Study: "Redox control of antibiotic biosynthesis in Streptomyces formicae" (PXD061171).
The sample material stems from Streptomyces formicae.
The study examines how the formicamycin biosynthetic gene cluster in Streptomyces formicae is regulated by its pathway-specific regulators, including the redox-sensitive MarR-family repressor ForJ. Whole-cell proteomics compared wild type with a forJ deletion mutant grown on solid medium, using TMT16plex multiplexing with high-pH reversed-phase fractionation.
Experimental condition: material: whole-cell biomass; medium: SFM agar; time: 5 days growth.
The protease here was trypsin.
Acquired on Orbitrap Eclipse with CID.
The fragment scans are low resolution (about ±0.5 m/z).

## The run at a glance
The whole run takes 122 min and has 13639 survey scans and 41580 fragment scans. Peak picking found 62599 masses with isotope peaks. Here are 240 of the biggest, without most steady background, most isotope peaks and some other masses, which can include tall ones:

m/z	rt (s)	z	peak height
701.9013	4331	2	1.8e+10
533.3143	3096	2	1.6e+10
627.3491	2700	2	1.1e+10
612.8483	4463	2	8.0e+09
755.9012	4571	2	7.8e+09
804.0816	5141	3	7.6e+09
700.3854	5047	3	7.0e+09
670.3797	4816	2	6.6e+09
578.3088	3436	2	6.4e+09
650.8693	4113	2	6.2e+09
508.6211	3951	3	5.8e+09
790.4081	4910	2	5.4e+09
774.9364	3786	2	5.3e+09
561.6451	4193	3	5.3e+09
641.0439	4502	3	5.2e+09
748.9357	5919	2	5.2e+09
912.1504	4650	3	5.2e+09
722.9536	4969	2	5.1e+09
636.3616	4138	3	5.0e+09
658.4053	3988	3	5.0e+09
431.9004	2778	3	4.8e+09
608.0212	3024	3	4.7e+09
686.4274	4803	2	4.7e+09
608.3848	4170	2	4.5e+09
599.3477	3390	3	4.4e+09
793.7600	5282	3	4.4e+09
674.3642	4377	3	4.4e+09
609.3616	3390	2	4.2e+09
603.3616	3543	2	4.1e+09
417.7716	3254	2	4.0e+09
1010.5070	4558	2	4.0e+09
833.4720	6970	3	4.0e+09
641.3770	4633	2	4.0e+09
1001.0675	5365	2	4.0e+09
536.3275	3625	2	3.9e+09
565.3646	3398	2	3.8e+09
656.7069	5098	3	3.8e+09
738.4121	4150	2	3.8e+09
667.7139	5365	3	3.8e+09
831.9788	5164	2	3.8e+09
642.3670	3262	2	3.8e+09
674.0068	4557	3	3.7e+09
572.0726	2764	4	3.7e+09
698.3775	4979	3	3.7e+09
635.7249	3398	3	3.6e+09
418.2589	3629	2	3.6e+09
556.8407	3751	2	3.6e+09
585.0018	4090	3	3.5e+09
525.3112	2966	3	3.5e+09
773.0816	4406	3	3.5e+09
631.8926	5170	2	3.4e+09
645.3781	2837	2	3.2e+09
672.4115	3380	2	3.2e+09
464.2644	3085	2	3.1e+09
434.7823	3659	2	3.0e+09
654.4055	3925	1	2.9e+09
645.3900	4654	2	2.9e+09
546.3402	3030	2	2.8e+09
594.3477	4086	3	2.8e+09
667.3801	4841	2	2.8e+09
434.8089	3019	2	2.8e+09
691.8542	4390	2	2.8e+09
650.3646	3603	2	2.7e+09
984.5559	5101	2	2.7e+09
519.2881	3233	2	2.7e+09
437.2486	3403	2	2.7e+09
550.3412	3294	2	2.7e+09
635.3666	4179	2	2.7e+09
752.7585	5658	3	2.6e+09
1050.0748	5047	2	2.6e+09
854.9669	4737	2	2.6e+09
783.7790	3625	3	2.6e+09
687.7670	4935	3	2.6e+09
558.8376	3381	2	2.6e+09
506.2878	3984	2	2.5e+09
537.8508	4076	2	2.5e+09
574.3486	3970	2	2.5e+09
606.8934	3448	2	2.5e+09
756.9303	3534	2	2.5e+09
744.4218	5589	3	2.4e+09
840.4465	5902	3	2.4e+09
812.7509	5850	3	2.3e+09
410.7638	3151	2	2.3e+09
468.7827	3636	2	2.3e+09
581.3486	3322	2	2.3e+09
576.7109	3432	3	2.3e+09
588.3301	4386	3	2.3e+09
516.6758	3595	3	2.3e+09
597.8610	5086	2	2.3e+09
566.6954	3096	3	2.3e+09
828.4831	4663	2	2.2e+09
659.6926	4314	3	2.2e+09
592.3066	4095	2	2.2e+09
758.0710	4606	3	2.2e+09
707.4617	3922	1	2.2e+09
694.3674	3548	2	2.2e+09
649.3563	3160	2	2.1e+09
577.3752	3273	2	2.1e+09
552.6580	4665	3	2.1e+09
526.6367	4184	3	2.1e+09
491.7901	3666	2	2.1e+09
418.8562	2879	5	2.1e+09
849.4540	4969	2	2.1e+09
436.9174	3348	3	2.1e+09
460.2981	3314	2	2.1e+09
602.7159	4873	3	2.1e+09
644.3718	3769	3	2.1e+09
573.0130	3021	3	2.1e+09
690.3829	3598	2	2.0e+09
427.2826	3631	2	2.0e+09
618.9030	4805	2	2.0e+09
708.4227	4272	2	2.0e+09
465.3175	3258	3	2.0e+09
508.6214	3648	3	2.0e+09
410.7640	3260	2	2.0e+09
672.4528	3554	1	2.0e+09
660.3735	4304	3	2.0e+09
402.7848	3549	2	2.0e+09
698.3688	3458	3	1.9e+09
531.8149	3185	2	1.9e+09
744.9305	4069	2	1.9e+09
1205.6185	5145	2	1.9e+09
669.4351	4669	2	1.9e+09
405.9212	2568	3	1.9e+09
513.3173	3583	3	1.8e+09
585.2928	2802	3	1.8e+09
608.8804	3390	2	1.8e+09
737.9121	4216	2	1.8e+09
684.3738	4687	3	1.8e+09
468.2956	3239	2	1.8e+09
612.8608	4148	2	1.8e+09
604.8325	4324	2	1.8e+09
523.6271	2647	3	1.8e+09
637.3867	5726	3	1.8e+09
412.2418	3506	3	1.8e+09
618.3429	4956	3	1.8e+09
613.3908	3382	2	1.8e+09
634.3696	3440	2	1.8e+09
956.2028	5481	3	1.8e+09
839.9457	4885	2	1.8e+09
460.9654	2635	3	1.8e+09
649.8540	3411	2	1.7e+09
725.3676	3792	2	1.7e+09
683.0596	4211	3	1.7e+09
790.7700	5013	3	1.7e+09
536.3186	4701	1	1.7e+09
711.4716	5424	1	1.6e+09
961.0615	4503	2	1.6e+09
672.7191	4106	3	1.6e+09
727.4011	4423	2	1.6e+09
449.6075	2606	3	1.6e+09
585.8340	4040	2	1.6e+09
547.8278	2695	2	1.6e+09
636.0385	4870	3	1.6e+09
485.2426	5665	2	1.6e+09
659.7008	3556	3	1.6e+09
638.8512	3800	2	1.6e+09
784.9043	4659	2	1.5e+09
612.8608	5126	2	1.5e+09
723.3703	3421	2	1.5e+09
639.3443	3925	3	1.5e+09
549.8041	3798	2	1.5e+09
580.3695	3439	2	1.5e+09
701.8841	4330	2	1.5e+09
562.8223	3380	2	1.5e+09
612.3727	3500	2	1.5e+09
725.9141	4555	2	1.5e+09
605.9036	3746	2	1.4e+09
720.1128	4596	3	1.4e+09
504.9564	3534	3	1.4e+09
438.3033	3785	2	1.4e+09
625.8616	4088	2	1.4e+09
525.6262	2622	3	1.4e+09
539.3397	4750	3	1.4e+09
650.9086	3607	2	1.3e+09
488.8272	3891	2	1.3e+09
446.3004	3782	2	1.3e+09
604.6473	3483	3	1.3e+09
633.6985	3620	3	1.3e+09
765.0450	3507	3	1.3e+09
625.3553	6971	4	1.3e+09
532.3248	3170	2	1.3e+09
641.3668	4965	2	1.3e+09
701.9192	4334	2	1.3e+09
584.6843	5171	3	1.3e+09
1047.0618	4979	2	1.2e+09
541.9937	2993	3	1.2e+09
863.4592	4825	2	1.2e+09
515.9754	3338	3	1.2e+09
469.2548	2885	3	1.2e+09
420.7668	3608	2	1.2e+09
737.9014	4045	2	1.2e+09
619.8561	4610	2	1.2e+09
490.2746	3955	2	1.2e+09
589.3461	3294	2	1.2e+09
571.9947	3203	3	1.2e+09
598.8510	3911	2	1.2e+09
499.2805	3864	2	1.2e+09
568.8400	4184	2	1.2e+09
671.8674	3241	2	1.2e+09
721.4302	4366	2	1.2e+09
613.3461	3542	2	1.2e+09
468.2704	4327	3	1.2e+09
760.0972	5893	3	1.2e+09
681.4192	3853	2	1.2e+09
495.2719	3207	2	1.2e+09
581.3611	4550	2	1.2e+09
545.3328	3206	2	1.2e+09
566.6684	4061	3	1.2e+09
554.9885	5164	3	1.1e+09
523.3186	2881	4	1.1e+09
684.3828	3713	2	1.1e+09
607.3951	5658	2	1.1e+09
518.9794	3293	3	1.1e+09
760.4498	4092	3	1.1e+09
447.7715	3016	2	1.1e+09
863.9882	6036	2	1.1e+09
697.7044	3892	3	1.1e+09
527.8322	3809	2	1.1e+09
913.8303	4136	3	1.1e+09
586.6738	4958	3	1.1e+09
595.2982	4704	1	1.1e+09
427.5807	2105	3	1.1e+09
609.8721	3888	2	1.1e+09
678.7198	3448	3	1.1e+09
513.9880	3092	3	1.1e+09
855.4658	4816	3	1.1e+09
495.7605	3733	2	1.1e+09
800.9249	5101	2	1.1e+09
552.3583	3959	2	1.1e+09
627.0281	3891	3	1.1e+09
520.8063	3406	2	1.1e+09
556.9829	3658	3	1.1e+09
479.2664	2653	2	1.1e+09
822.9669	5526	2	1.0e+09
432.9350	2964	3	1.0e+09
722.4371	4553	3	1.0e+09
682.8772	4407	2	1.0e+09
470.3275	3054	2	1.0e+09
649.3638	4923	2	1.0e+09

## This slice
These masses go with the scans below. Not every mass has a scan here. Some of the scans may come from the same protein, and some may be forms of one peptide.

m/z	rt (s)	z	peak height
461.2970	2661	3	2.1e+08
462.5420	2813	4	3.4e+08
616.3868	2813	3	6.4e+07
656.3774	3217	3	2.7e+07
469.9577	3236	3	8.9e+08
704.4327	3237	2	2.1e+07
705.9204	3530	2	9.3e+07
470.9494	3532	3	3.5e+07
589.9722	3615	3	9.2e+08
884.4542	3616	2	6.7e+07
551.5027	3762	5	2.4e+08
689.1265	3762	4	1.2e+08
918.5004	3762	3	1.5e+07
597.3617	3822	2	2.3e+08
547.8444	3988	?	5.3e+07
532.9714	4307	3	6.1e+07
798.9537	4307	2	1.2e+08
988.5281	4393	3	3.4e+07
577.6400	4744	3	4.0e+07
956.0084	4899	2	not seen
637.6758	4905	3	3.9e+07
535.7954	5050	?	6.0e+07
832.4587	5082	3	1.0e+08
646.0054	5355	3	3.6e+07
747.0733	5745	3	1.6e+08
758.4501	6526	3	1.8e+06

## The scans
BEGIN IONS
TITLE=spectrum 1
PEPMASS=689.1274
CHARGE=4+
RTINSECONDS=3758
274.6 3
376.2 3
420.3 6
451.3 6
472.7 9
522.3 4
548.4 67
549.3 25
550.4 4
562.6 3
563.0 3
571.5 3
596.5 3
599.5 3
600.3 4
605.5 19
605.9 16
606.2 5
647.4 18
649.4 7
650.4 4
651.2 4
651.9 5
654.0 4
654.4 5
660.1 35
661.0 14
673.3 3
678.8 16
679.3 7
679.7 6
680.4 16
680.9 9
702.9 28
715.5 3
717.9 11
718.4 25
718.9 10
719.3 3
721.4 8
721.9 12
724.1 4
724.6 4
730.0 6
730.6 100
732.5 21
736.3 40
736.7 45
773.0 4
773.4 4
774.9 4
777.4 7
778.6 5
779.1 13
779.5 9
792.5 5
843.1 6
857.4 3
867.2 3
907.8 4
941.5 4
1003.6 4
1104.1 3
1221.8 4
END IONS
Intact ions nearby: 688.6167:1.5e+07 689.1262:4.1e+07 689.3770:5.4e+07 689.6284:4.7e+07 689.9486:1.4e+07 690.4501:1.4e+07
ID: [TMTpro]-DRRPDVIYDLHEYGATPK[TMTpro], probability 99%
From: Putative carboxypeptidase (KY5_7109, A0A291QKS6)
Annotated peaks: 548.4 (y2); 736.3 (b16 3+); 549.3 (y2 13C); 732.5 (b3); 605.5 (b12 3+); 678.8 (b14 3+); 779.1 (y17 3+); 717.9 (y10 2+ or b9 2+); 472.7 (b5 2+); 649.4 (y3); 777.4 (y5); 843.1 (b11 2+); 420.3 (b1); 451.3 (y1); 522.3 (b6 2+)

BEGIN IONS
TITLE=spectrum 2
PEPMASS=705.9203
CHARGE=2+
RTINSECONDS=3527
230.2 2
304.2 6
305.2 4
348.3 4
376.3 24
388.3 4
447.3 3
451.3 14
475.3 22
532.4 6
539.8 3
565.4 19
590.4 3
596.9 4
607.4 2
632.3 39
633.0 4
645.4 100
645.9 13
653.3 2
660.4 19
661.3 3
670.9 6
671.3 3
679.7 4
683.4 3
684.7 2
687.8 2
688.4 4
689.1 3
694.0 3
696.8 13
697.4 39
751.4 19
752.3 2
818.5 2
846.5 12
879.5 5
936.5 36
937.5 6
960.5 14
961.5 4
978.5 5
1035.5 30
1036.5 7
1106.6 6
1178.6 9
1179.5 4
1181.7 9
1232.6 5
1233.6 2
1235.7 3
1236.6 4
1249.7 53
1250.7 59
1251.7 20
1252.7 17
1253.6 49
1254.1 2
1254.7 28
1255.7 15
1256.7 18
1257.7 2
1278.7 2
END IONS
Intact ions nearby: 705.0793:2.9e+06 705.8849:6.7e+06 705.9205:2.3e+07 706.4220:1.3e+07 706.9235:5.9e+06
ID: [TMTpro]-AVGQWNK[TMTpro], probability 99%
From: Secreted protein (KY5_5677c, A0A291QGY2)
Annotated peaks: 936.5 (y5); 1035.5 (y6); 376.3 (b1); 475.3 (b2); 660.4 (b4); 565.4 (y2); 751.4 (y3); 960.5 (b6); 451.3 (y1); 696.8 (precursor-H2O 2+); 846.5 (b5); 1036.5 (y6 13C); 937.5 (y5 13C); 532.4 (b3); 879.5 (y4); 961.5 (b6 13C); 348.3 (a1); 447.3 (a2); 661.3 (b4 13C); 818.5 (a5); 752.3 (y3 13C)

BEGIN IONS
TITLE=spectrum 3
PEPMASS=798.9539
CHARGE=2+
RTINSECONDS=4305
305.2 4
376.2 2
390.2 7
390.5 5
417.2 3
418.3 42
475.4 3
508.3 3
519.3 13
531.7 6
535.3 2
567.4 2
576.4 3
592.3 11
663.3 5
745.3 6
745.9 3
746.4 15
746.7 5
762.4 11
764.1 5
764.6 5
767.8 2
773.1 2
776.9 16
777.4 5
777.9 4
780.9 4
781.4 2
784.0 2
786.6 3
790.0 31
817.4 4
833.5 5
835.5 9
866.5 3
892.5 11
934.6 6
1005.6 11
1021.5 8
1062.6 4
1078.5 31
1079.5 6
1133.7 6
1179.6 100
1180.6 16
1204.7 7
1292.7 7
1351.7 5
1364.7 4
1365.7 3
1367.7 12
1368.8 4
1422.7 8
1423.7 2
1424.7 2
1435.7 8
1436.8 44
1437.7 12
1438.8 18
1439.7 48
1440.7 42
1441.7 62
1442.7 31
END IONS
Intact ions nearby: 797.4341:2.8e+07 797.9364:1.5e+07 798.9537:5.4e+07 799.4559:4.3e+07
ID: [TMTpro]-ITGSTAGIGAAFAR, probability 99%
From: Putative dehydrogenase (KY5_4852c, A0A291QDI8)
Annotated peaks: 1179.6 (y13); 418.3 (b1); 1078.5 (y12); 790.0 (precursor-H2O 2+); 1180.6 (y13 13C); 746.4 (b5-H2O); 519.3 (b2); 592.3 (y6); 1005.6 (b8); 892.5 (b7); 762.4 (y8); 835.5 (b6); 1422.7 (b13); 1021.5 (y11); 1204.7 (b11); 1133.7 (b10); 745.3 (y8-NH3); 934.6 (y10); 1079.5 (y12 13C); 1351.7 (b12); 833.5 (y9); 663.3 (b4); 764.6 (b5); 817.4 (b6-H2O); 1062.6 (b9); 576.4 (b3); 417.2 (y9 2+); 535.3 (y5); 1423.7 (b13 13C); 376.2 (y3-NH3)

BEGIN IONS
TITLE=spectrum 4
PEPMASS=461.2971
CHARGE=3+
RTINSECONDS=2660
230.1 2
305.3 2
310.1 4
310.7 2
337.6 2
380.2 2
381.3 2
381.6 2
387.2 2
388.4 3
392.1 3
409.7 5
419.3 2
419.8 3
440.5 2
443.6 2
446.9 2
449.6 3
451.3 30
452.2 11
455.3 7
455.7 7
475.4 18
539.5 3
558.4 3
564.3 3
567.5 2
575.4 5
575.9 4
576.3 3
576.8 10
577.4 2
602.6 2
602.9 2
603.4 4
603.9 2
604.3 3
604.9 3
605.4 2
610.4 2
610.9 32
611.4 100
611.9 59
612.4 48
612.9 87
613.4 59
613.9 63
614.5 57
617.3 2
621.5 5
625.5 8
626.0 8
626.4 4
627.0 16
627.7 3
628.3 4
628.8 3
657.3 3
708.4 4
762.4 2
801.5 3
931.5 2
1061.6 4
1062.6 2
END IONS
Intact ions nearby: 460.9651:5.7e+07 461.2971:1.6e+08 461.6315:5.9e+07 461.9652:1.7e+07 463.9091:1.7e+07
ID: [TMTpro]-RNVSGIK[TMTpro], probability 85%
From: Putative carboxypeptidase (KY5_7109, A0A291QKS6)
Annotated peaks: 451.3 (y1); 452.2 (y1 13C); 409.7 (b5 2+); 621.5 (y3); 575.4 (b2); 603.4 (y3-H2O); 708.4 (y4); 558.4 (b2-NH3); 564.3 (y2); 657.3 (b3-NH3); 931.5 (b6)

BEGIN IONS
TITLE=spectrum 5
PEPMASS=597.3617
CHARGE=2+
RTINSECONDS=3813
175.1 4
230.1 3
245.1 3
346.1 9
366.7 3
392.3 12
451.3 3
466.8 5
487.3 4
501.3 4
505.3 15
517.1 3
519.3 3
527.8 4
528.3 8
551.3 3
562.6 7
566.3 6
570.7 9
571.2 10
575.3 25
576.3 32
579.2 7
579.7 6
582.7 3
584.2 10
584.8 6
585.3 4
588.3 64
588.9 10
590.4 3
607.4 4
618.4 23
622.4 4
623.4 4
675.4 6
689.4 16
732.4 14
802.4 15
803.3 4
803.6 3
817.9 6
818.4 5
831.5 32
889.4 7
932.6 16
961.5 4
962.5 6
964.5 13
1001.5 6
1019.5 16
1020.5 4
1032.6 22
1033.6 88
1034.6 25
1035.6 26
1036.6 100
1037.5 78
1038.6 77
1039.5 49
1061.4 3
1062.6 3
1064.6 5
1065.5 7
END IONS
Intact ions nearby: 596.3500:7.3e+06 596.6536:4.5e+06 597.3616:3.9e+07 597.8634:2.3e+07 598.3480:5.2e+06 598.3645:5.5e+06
ID: [TMTpro]-SLLGGVTSR, probability 99%
From: Putative dehydrogenase (KY5_4852c, A0A291QDI8)
Annotated peaks: 588.3 (precursor-H2O 2+); 831.5 (b6); 576.3 (y6); 618.4 (b3); 932.6 (b7); 689.4 (y7); 1019.5 (b8); 802.4 (y8); 505.3 (b2); 732.4 (b5); 392.3 (b1); 346.1 (y3-NH3); 675.4 (b4); 1001.5 (b8-H2O); 501.3 (y5-H2O); 1020.5 (b8 13C); 487.3 (b2-H2O); 175.1 (y1); 803.3 (y8 13C); 519.3 (y5); 245.1 (y2-NH3); 590.4 (a3)

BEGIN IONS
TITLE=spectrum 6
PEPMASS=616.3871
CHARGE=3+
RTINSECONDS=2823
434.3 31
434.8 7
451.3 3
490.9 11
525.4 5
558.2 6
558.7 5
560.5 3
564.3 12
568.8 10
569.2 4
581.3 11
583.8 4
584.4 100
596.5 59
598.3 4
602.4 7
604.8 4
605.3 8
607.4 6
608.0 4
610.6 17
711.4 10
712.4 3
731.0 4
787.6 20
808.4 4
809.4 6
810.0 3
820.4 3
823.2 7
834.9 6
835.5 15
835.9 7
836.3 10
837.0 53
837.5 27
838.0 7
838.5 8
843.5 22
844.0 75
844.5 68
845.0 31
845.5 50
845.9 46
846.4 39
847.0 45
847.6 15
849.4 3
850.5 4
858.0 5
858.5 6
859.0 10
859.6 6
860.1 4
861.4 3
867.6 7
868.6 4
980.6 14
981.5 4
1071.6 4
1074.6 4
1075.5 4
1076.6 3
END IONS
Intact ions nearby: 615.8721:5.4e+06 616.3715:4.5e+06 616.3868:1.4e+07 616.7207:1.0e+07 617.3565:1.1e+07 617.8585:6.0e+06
ID: [TMTpro]-K[TMTpro]QDRPVQLVR, probability 95%
From: Putative carboxypeptidase (KY5_7109, A0A291QKS6)
Annotated peaks: 837.0 (b9 2+); 434.3 (y7 2+); 787.6 (b8 2+); 610.6 (precursor-H2O 3+); 980.6 (b3); 490.9 (b3 2+); 568.8 (b4 2+); 711.4 (y6); 867.6 (y7); 731.0 (b7 2+); 981.5 (b3 13C); 868.6 (y7 13C); 712.4 (y6 13C)

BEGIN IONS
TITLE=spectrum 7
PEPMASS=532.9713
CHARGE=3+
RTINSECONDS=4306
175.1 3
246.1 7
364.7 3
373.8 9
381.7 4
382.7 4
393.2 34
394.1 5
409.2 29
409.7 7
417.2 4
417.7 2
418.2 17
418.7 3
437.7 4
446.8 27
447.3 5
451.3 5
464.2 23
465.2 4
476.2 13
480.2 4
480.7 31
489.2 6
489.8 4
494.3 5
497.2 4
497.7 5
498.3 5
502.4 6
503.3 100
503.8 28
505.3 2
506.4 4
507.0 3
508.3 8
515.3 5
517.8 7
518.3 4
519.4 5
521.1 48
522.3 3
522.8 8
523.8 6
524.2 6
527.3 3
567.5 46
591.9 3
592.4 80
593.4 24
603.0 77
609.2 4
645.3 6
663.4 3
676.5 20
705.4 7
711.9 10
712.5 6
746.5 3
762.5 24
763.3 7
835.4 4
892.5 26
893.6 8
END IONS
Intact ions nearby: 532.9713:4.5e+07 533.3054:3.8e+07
The same neutral mass as scan 3, in a different charge state and at about the same time. Recurring here: scan 3's b1, b2, b4, b6, b7, y6, y8 and y9 2+.
ID: [TMTpro]-ITGSTAGIGAAFAR, probability 99%
From: Putative dehydrogenase (KY5_4852c, A0A291QDI8)
Annotated peaks: 503.3 (b8 2+); 592.4 (y6); 603.0 (b11 2+); 567.5 (b10 2+); 393.2 (y3); 446.8 (b7 2+); 892.5 (b7); 762.5 (y8); 593.4 (y6 13C); 464.2 (y4); 676.5 (b12 2+); 418.2 (b1); 711.9 (b13 2+); 893.6 (b7 13C); 705.4 (y7); 763.3 (y8 13C); 246.1 (y2); 645.3 (b4-H2O); 394.1 (y3 13C); 519.4 (b2); 835.4 (b6); 465.2 (y4 13C); 381.7 (y8 2+); 417.2 (y9 2+); 518.3 (y5-NH3); 663.4 (b4); 175.1 (y1); 746.5 (b5-H2O)

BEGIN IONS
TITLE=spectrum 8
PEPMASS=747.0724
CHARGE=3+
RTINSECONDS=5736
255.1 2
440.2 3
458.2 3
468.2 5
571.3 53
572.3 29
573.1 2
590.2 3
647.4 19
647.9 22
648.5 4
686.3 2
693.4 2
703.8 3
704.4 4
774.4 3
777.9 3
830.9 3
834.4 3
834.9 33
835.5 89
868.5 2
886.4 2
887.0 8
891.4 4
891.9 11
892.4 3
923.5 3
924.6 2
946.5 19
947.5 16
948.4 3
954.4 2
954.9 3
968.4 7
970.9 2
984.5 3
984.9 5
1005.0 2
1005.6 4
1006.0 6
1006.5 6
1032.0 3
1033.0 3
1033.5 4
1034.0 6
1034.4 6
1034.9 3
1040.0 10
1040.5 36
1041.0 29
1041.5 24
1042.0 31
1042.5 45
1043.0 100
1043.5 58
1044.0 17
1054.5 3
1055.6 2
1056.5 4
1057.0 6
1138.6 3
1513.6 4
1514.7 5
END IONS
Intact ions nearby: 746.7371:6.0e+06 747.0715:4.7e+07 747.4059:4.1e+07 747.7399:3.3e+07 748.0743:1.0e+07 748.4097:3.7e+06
ID: [TMTpro]-YYDK[TMTpro]DLFDLWPR, probability 99%
From: Putative carboxypeptidase (KY5_7109, A0A291QKS6)
Annotated peaks: 571.3 (y4); 834.9 (b8 2+); 946.5 (y7); 647.4 (b5 2+); 891.9 (b9 2+); 468.2 (b1); 1033.0 (b11 2+); 984.5 (b10 2+); 703.8 (b6 2+); 458.2 (y3); 255.1 (y2-NH3); 686.3 (y5)

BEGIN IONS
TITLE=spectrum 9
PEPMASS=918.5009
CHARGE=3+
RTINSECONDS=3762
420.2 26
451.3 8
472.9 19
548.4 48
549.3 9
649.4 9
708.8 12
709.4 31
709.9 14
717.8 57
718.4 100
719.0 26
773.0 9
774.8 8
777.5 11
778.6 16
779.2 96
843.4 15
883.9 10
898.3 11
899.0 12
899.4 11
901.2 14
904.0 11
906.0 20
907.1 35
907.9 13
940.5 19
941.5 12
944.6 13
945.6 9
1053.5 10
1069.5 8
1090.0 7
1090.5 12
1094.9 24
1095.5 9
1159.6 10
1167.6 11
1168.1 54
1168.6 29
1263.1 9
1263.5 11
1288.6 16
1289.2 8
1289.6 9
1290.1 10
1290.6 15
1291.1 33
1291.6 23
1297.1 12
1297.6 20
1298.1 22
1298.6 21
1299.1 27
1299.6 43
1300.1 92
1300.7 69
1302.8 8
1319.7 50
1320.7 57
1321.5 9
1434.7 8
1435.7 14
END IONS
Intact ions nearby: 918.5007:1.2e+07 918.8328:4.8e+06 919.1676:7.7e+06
The same neutral mass as scan 1, at another charge and at about the same time. Shared peaks include scan 1's b1, y1, y2, y3 and y5.
ID: [TMTpro]-DRRPDVIYDLHEYGATPK[TMTpro], probability 99%
From: Putative carboxypeptidase (KY5_7109, A0A291QKS6)
Annotated peaks: 717.8 (y10 2+ or b9 2+); 1168.1 (y17 2+); 1319.7 (y9 or b8); 548.4 (y2); 420.2 (b1); 940.5 (y6); 944.6 (b5); 941.5 (y6 13C); 708.8 (b9-H2O 2+ or y10-H2O 2+); 777.5 (y5); 1053.5 (b15 2+); 549.3 (y2 13C); 945.6 (b5 13C); 649.4 (y3); 1069.5 (y7); 451.3 (y1); 1090.0 (y16 2+)

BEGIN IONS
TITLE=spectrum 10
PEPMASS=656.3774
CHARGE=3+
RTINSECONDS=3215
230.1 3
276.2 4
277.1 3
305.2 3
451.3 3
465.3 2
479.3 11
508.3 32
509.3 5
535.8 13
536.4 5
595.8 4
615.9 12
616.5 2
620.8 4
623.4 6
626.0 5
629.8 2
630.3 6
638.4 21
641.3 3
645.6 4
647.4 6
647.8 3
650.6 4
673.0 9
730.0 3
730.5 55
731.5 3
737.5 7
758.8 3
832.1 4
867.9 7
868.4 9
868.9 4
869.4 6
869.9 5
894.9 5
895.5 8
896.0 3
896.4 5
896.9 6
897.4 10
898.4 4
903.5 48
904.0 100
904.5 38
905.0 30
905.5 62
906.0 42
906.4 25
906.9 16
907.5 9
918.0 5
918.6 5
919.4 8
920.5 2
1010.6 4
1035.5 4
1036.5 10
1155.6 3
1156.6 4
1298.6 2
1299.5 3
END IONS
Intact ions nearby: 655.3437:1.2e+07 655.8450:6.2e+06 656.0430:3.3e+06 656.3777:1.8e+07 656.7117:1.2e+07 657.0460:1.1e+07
ID: [TMTpro]-K[TMTpro]GYLC[Carbamidomethyl]NDGK[TMTpro], probability 99%
From: Secreted protein (KY5_5677c, A0A291QGY2)
Annotated peaks: 730.5 (b7 2+); 508.3 (y2); 535.8 (b4 2+); 615.9 (y8 2+ or b5 2+); 479.3 (b3 2+); 897.4 (y5); 673.0 (b6 2+); 623.4 (y3); 509.3 (y2 13C); 1010.6 (y6); 898.4 (y5 13C); 451.3 (y1); 758.8 (b8 2+)

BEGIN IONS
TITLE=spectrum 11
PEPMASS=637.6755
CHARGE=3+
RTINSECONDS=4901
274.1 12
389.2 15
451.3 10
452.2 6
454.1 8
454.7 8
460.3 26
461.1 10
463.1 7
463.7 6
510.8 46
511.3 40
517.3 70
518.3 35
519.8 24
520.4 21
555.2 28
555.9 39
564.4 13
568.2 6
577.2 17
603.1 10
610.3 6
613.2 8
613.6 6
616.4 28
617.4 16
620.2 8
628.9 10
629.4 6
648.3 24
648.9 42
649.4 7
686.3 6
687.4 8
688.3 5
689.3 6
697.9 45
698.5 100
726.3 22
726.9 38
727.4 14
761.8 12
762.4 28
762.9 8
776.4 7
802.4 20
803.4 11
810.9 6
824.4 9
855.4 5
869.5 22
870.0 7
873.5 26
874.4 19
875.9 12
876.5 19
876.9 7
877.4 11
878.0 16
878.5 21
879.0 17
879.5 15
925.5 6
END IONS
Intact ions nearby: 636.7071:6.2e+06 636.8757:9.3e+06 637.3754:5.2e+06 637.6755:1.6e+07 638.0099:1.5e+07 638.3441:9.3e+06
ID: [TMTpro]-TSPYATLADAVGADVR, probability 90%
From: Dihydroorotate dehydrogenase (quinone) (pyrD, A0A291Q438)
Annotated peaks: 517.3 (y5); 697.9 (b11 2+); 726.9 (b12 2+); 616.4 (y6); 555.2 (b8 2+); 873.5 (y9); 460.3 (y4); 648.3 (b10 2+); 802.4 (y8); 874.4 (y9 13C); 389.2 (y3); 274.1 (y2); 761.8 (b13 2+); 803.4 (y8 13C); 461.1 (y4 13C); 824.4 (b5); 687.4 (y7); 925.5 (b6)

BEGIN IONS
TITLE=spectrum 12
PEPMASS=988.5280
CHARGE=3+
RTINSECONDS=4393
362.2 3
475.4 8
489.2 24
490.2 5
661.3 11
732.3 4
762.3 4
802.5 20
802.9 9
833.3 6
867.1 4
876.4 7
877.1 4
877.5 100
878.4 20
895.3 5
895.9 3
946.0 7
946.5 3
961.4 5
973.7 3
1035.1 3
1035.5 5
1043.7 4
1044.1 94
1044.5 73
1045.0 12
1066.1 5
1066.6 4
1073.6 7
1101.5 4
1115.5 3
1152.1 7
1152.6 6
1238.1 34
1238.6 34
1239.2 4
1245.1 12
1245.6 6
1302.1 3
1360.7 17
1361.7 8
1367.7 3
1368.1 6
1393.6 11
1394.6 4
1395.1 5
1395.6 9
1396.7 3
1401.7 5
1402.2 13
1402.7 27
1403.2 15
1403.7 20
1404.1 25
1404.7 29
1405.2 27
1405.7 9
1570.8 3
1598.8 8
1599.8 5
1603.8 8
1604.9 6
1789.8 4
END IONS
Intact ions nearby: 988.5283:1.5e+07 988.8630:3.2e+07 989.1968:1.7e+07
ID: [TMTpro]-GIWTDPVTGEPIK[TMTpro]QTAGDGQER, probability 99%
From: Putative carboxypeptidase (KY5_7109, A0A291QKS6)
Annotated peaks: 877.5 (b5); 1044.1 (y17 2+); 1238.1 (b18 2+); 489.2 (y4); 802.5 (y12 2+); 878.4 (b5 13C); 1360.7 (b10); 1245.1 (y20 2+); 1393.6 (y10); 661.3 (y6); 1395.6 (b21 2+); 1361.7 (b10 13C); 475.4 (b2); 1603.8 (y12); 946.0 (y15 2+); 1073.6 (b7); 833.3 (y8); 1604.9 (y12 13C); 490.2 (y4 13C); 895.3 (y14 2+); 1066.1 (b14 2+); 961.4 (y9); 1101.5 (y18 2+); 867.1 (y13 2+); 732.3 (y7); 1394.6 (y10 13C); 1789.8 (y14); 1570.8 (b12); 362.2 (b1); 1035.1 (y17-H2O 2+)

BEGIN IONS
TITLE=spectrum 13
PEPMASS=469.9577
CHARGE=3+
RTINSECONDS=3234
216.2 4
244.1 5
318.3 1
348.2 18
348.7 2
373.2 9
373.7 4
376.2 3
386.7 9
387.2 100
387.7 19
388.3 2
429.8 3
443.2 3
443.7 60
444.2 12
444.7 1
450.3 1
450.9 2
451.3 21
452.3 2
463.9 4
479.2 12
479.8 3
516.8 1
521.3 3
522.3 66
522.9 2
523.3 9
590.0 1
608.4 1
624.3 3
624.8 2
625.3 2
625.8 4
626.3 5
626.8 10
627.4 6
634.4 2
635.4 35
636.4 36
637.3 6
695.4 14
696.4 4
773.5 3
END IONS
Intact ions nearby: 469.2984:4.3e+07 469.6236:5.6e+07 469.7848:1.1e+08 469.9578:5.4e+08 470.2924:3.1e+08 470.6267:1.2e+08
ID: [TMTpro]-APYHLAK[TMTpro], probability 99%
From: Putative carboxypeptidase (KY5_7109, A0A291QKS6)
Annotated peaks: 522.3 (y2); 443.7 (b5 2+); 636.4 (b3); 635.4 (y3); 451.3 (y1); 348.2 (a1); 479.2 (b6 2+); 386.7 (y4 2+); 637.3 (b3 13C); 376.2 (b1); 773.5 (b4); 452.3 (y1 13C)

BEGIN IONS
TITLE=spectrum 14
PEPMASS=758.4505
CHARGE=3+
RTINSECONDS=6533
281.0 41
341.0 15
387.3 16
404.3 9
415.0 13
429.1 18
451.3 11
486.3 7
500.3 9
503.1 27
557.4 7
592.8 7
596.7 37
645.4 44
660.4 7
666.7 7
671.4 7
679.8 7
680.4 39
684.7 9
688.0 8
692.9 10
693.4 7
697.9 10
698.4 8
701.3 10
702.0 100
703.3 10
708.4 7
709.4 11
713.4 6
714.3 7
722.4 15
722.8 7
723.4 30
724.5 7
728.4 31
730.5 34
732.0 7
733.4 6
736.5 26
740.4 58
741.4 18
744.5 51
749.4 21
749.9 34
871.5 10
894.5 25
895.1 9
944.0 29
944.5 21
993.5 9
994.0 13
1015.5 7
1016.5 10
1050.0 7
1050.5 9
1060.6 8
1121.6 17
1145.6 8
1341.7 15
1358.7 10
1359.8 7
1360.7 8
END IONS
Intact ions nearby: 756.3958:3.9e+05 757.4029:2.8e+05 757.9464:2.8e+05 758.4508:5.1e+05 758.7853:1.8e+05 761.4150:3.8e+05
ID: [TMTpro]-LSAELLISAEASANLVVLR, probability 90%
From: Arginine repressor (argR, A0A291Q3P0)
Annotated peaks: 702.0 (b11 2+); 728.4 (y14 2+); 944.0 (b16 2+); 736.5 (b12-H2O 2+); 894.5 (b15 2+); 387.3 (y3); 994.0 (b17 2+); 871.5 (y8); 692.9 (b11-H2O 2+); 1050.5 (b18 2+); 486.3 (y4); 592.8 (b9-H2O 2+); 666.7 (b10 2+); 713.4 (y6)

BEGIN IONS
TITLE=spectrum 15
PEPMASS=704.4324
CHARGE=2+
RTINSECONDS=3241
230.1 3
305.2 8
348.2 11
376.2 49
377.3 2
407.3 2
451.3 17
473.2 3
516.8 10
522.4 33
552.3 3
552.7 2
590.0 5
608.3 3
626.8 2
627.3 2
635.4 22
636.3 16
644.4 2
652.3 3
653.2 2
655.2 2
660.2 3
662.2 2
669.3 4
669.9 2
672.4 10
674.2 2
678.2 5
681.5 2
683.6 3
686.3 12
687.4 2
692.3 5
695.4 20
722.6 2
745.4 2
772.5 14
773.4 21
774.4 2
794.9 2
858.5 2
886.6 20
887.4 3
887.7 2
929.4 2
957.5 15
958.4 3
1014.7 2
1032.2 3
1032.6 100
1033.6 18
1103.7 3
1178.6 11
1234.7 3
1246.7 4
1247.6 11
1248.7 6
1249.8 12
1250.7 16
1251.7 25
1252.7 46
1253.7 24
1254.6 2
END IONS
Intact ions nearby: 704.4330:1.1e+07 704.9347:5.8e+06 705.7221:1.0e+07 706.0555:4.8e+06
Same neutral mass as scan 13, at another charge and at about the same time. The peaks in common include that scan's b1, b3, b4, y1, y2 and y3.
ID: [TMTpro]-APYHLAK[TMTpro], probability 99%
From: Putative carboxypeptidase (KY5_7109, A0A291QKS6)
Annotated peaks: 1032.6 (y6); 376.2 (b1); 522.4 (y2); 635.4 (y3); 773.4 (b4); 886.6 (b5); 695.4 (precursor-H2O 2+); 1033.6 (y6 13C); 451.3 (y1); 636.3 (b3); 957.5 (b6); 772.5 (y4); 348.2 (a1); 516.8 (y6 2+); 473.2 (b2); 958.4 (b6 13C); 608.3 (a3); 887.4 (b5 13C); 858.5 (a5); 377.3 (b1 13C); 774.4 (b4 13C)

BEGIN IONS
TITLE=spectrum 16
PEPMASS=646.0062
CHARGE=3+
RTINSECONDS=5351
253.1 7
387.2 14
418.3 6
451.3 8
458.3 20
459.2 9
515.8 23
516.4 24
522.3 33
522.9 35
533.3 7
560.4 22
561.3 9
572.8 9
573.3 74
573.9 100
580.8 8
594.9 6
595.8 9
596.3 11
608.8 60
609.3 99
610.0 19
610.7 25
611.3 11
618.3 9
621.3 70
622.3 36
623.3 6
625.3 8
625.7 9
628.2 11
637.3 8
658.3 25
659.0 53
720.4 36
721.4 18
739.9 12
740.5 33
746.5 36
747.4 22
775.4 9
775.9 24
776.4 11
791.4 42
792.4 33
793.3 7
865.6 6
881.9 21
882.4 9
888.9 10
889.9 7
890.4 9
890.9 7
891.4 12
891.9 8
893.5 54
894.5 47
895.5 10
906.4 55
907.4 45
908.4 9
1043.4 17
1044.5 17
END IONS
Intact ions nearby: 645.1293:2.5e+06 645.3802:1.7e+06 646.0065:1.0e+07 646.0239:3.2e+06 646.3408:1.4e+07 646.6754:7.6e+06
ID: [TMTpro]-LAAWFHDAVYAPDR, probability 99%
From: Metal-dependent HD superfamily phosphohydrolase (KY5_3652, A0A291QA51)
Annotated peaks: 573.3 (b7 2+); 621.3 (y5); 608.8 (b8 2+); 906.4 (y8); 893.5 (b5); 791.4 (y7); 720.4 (y6); 746.5 (b4); 622.3 (y5 13C); 522.3 (y9 2+); 658.3 (b9 2+); 775.9 (b11 2+); 515.8 (b6 2+); 560.4 (b3); 747.4 (b4 13C); 458.3 (y4); 721.4 (y6 13C); 1043.4 (y9); 387.2 (y3); 739.9 (b10 2+); 561.3 (b3 13C); 595.8 (y10 2+); 865.6 (a5); 418.3 (b1)

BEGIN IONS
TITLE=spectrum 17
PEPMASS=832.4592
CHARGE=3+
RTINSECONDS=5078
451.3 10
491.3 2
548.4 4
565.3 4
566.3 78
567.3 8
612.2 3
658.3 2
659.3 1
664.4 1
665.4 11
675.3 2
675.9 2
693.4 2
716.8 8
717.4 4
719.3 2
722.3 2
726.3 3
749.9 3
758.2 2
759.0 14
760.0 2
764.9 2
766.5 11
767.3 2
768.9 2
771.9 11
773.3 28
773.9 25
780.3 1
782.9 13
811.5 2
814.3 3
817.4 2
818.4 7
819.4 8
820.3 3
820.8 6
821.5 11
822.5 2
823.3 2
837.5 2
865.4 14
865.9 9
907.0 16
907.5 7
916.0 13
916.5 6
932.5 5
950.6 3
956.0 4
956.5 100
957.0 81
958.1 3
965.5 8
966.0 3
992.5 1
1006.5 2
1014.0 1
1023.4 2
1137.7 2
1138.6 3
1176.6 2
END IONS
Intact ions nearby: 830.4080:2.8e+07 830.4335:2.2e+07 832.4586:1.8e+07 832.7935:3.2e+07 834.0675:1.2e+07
ID: [TMTpro]-WTTQPEEQQLLATVDK[TMTpro], probability 99%
From: Putative carboxypeptidase (KY5_7109, A0A291QKS6)
Annotated peaks: 956.5 (b14-H2O 2+); 566.3 (y2); 773.3 (b10 2+); 907.0 (b13-H2O 2+); 865.4 (b12 2+); 916.0 (b13 2+); 665.4 (y3); 821.5 (b4); 766.5 (y4); 451.3 (y1); 965.5 (b14 2+); 567.3 (y2 13C); 819.4 (y5-H2O); 932.5 (y6-H2O); 548.4 (y2-H2O); 820.3 (y5-H2O 13C); 950.6 (y6); 767.3 (y4 13C); 822.5 (b4 13C)

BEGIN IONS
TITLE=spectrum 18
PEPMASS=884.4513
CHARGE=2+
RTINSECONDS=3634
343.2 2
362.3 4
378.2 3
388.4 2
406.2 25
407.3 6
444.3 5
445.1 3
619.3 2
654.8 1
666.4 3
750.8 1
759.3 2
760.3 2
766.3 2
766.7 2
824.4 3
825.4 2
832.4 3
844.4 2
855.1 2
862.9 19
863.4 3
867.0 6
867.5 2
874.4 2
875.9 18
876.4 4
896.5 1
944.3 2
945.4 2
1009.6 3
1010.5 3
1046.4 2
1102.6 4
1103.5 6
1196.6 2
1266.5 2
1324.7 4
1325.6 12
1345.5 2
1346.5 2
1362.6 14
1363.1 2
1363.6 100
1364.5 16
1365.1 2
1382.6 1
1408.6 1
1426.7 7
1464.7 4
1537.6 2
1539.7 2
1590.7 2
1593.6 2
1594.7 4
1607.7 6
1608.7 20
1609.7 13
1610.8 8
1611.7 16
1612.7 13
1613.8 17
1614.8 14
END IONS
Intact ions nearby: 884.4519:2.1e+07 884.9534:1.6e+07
ID: [TMTpro]-TPYGTANWETPAR, probability 99%
From: Metal-dependent HD superfamily phosphohydrolase (KY5_3652, A0A291QA51)
Annotated peaks: 406.2 (b1); 1362.6 (y12); 407.3 (b1 13C); 444.3 (y4); 1102.6 (y10); 1324.7 (b9); 1009.6 (b7); 824.4 (b5); 666.4 (b3); 378.2 (a1); 759.3 (y6); 343.2 (y3); 825.4 (b5 13C)

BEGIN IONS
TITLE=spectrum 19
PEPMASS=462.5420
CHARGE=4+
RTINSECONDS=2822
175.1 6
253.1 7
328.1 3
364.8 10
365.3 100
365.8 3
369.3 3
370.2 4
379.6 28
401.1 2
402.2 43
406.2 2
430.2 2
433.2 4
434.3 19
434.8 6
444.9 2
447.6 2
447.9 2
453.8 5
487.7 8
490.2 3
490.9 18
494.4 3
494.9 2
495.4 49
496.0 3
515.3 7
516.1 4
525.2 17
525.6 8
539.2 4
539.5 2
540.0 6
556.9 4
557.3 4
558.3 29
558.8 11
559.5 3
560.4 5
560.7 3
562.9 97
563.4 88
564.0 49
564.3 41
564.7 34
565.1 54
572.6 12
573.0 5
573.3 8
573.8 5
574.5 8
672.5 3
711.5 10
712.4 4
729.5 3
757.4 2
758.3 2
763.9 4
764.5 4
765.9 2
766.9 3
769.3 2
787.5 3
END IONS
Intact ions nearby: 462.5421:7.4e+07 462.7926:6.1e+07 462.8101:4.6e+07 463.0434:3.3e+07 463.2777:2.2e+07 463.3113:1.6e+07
The same neutral mass as scan 6, at another charge and at about the same time. The peaks in common include scan 6's b3 2+, y6 and y7 2+.
ID: [TMTpro]-K[TMTpro]QDRPVQLVR, probability 80%
From: Putative carboxypeptidase (KY5_7109, A0A291QKS6), if the peptide is right
Annotated peaks: 558.3 (b9 3+); 434.3 (y7 2+); 490.9 (b3 2+); 711.5 (y6); 515.3 (y4); 175.1 (y1); 712.4 (y6 13C)

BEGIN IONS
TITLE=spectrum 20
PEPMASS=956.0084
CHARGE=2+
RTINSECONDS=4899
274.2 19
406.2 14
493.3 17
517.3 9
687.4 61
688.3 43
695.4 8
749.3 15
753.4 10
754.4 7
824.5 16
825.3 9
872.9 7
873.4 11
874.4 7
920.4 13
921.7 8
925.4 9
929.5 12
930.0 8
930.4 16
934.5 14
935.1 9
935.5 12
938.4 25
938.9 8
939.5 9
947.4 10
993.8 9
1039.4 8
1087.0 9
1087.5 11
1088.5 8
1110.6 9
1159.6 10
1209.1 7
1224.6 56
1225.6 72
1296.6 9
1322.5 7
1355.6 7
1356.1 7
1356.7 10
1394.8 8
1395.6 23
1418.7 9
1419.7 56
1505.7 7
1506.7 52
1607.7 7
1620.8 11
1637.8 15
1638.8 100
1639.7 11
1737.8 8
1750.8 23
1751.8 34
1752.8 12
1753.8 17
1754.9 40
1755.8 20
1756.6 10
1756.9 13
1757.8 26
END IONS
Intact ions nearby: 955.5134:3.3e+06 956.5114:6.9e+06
Same neutral mass as scan 11, at another charge and at about the same time. Recurring here: scan 11's b5, b6, y2, y5, y7 and y9.
ID: [TMTpro]-TSPYATLADAVGADVR, probability 99%
From: Dihydroorotate dehydrogenase (quinone) (pyrD, A0A291Q438)
Annotated peaks: 687.4 (y7); 1224.6 (b9); 274.2 (y2); 493.3 (b2); 824.5 (b5); 1637.8 (b14); 406.2 (b1); 873.4 (y9); 1087.5 (y11); 753.4 (b4); 1418.7 (y14); 925.4 (b6); 517.3 (y5); 825.3 (b5 13C); 1394.8 (b11); 1088.5 (y11 13C); 1505.7 (y15); 874.4 (y9 13C)

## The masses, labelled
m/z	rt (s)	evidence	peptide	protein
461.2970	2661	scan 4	[TMTpro]-RNVSGIK[TMTpro]	Putative carboxypeptidase (A0A291QKS6)
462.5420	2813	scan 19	[TMTpro]-K[TMTpro]QDRPVQLVR (uncertain)	Putative carboxypeptidase (A0A291QKS6), if the peptide is right
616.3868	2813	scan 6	[TMTpro]-K[TMTpro]QDRPVQLVR	Putative carboxypeptidase (A0A291QKS6)
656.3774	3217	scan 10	[TMTpro]-K[TMTpro]GYLC[Carbamidomethyl]NDGK[TMTpro]	Secreted protein (A0A291QGY2)
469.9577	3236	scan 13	[TMTpro]-APYHLAK[TMTpro]	Putative carboxypeptidase (A0A291QKS6)
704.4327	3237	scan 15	[TMTpro]-APYHLAK[TMTpro]	Putative carboxypeptidase (A0A291QKS6)
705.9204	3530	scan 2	[TMTpro]-AVGQWNK[TMTpro]	Secreted protein (A0A291QGY2)
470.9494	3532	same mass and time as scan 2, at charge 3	[TMTpro]-AVGQWNK[TMTpro]	Secreted protein (A0A291QGY2)
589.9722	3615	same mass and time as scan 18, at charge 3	[TMTpro]-TPYGTANWETPAR	Metal-dependent HD superfamily phosphohydrolase (A0A291QA51)
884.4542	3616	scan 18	[TMTpro]-TPYGTANWETPAR	Metal-dependent HD superfamily phosphohydrolase (A0A291QA51)
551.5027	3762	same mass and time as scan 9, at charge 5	[TMTpro]-DRRPDVIYDLHEYGATPK[TMTpro]	Putative carboxypeptidase (A0A291QKS6)
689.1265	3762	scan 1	[TMTpro]-DRRPDVIYDLHEYGATPK[TMTpro]	Putative carboxypeptidase (A0A291QKS6)
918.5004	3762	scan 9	[TMTpro]-DRRPDVIYDLHEYGATPK[TMTpro]	Putative carboxypeptidase (A0A291QKS6)
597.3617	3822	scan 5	[TMTpro]-SLLGGVTSR	Putative dehydrogenase (A0A291QDI8)
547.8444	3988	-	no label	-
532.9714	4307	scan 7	[TMTpro]-ITGSTAGIGAAFAR	Putative dehydrogenase (A0A291QDI8)
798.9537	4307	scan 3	[TMTpro]-ITGSTAGIGAAFAR	Putative dehydrogenase (A0A291QDI8)
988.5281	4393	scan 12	[TMTpro]-GIWTDPVTGEPIK[TMTpro]QTAGDGQER	Putative carboxypeptidase (A0A291QKS6)
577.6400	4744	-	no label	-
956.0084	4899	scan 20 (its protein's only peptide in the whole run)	[TMTpro]-TSPYATLADAVGADVR	pyrD (rests on one peptide)
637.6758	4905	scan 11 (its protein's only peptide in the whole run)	[TMTpro]-TSPYATLADAVGADVR	pyrD (rests on one peptide)
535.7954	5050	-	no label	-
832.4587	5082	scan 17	[TMTpro]-WTTQPEEQQLLATVDK[TMTpro]	Putative carboxypeptidase (A0A291QKS6)
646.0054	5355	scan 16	[TMTpro]-LAAWFHDAVYAPDR	Metal-dependent HD superfamily phosphohydrolase (A0A291QA51)
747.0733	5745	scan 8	[TMTpro]-YYDK[TMTpro]DLFDLWPR	Putative carboxypeptidase (A0A291QKS6)
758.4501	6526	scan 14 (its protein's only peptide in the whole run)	[TMTpro]-LSAELLISAEASANLVVLR	argR (rests on one peptide)

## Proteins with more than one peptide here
- Scans 1, 4, 6, 8, 9, 12, 13, 15 and 17: 7 peptides of Putative carboxypeptidase (KY5_7109, A0A291QKS6). These scans cover residues 45-60, 74-83, 179-208, 243-264, 267-273 and 413-419 of its 426 residues. Scan 19 may belong here too.
- Scans 2 and 10: 2 peptides of Secreted protein (KY5_5677c, A0A291QGY2). These scans cover residues 61-67 and 70-78 of its 117 residues.
- Scans 3, 5 and 7: 2 peptides of Putative dehydrogenase (KY5_4852c, A0A291QDI8). These scans cover residues 6-19 and 241-249 of its 257 residues.
- Scans 16 and 18: 2 peptides of Metal-dependent HD superfamily phosphohydrolase (KY5_3652, A0A291QA51). These scans cover residues 73-86 and 190-202 of its 214 residues.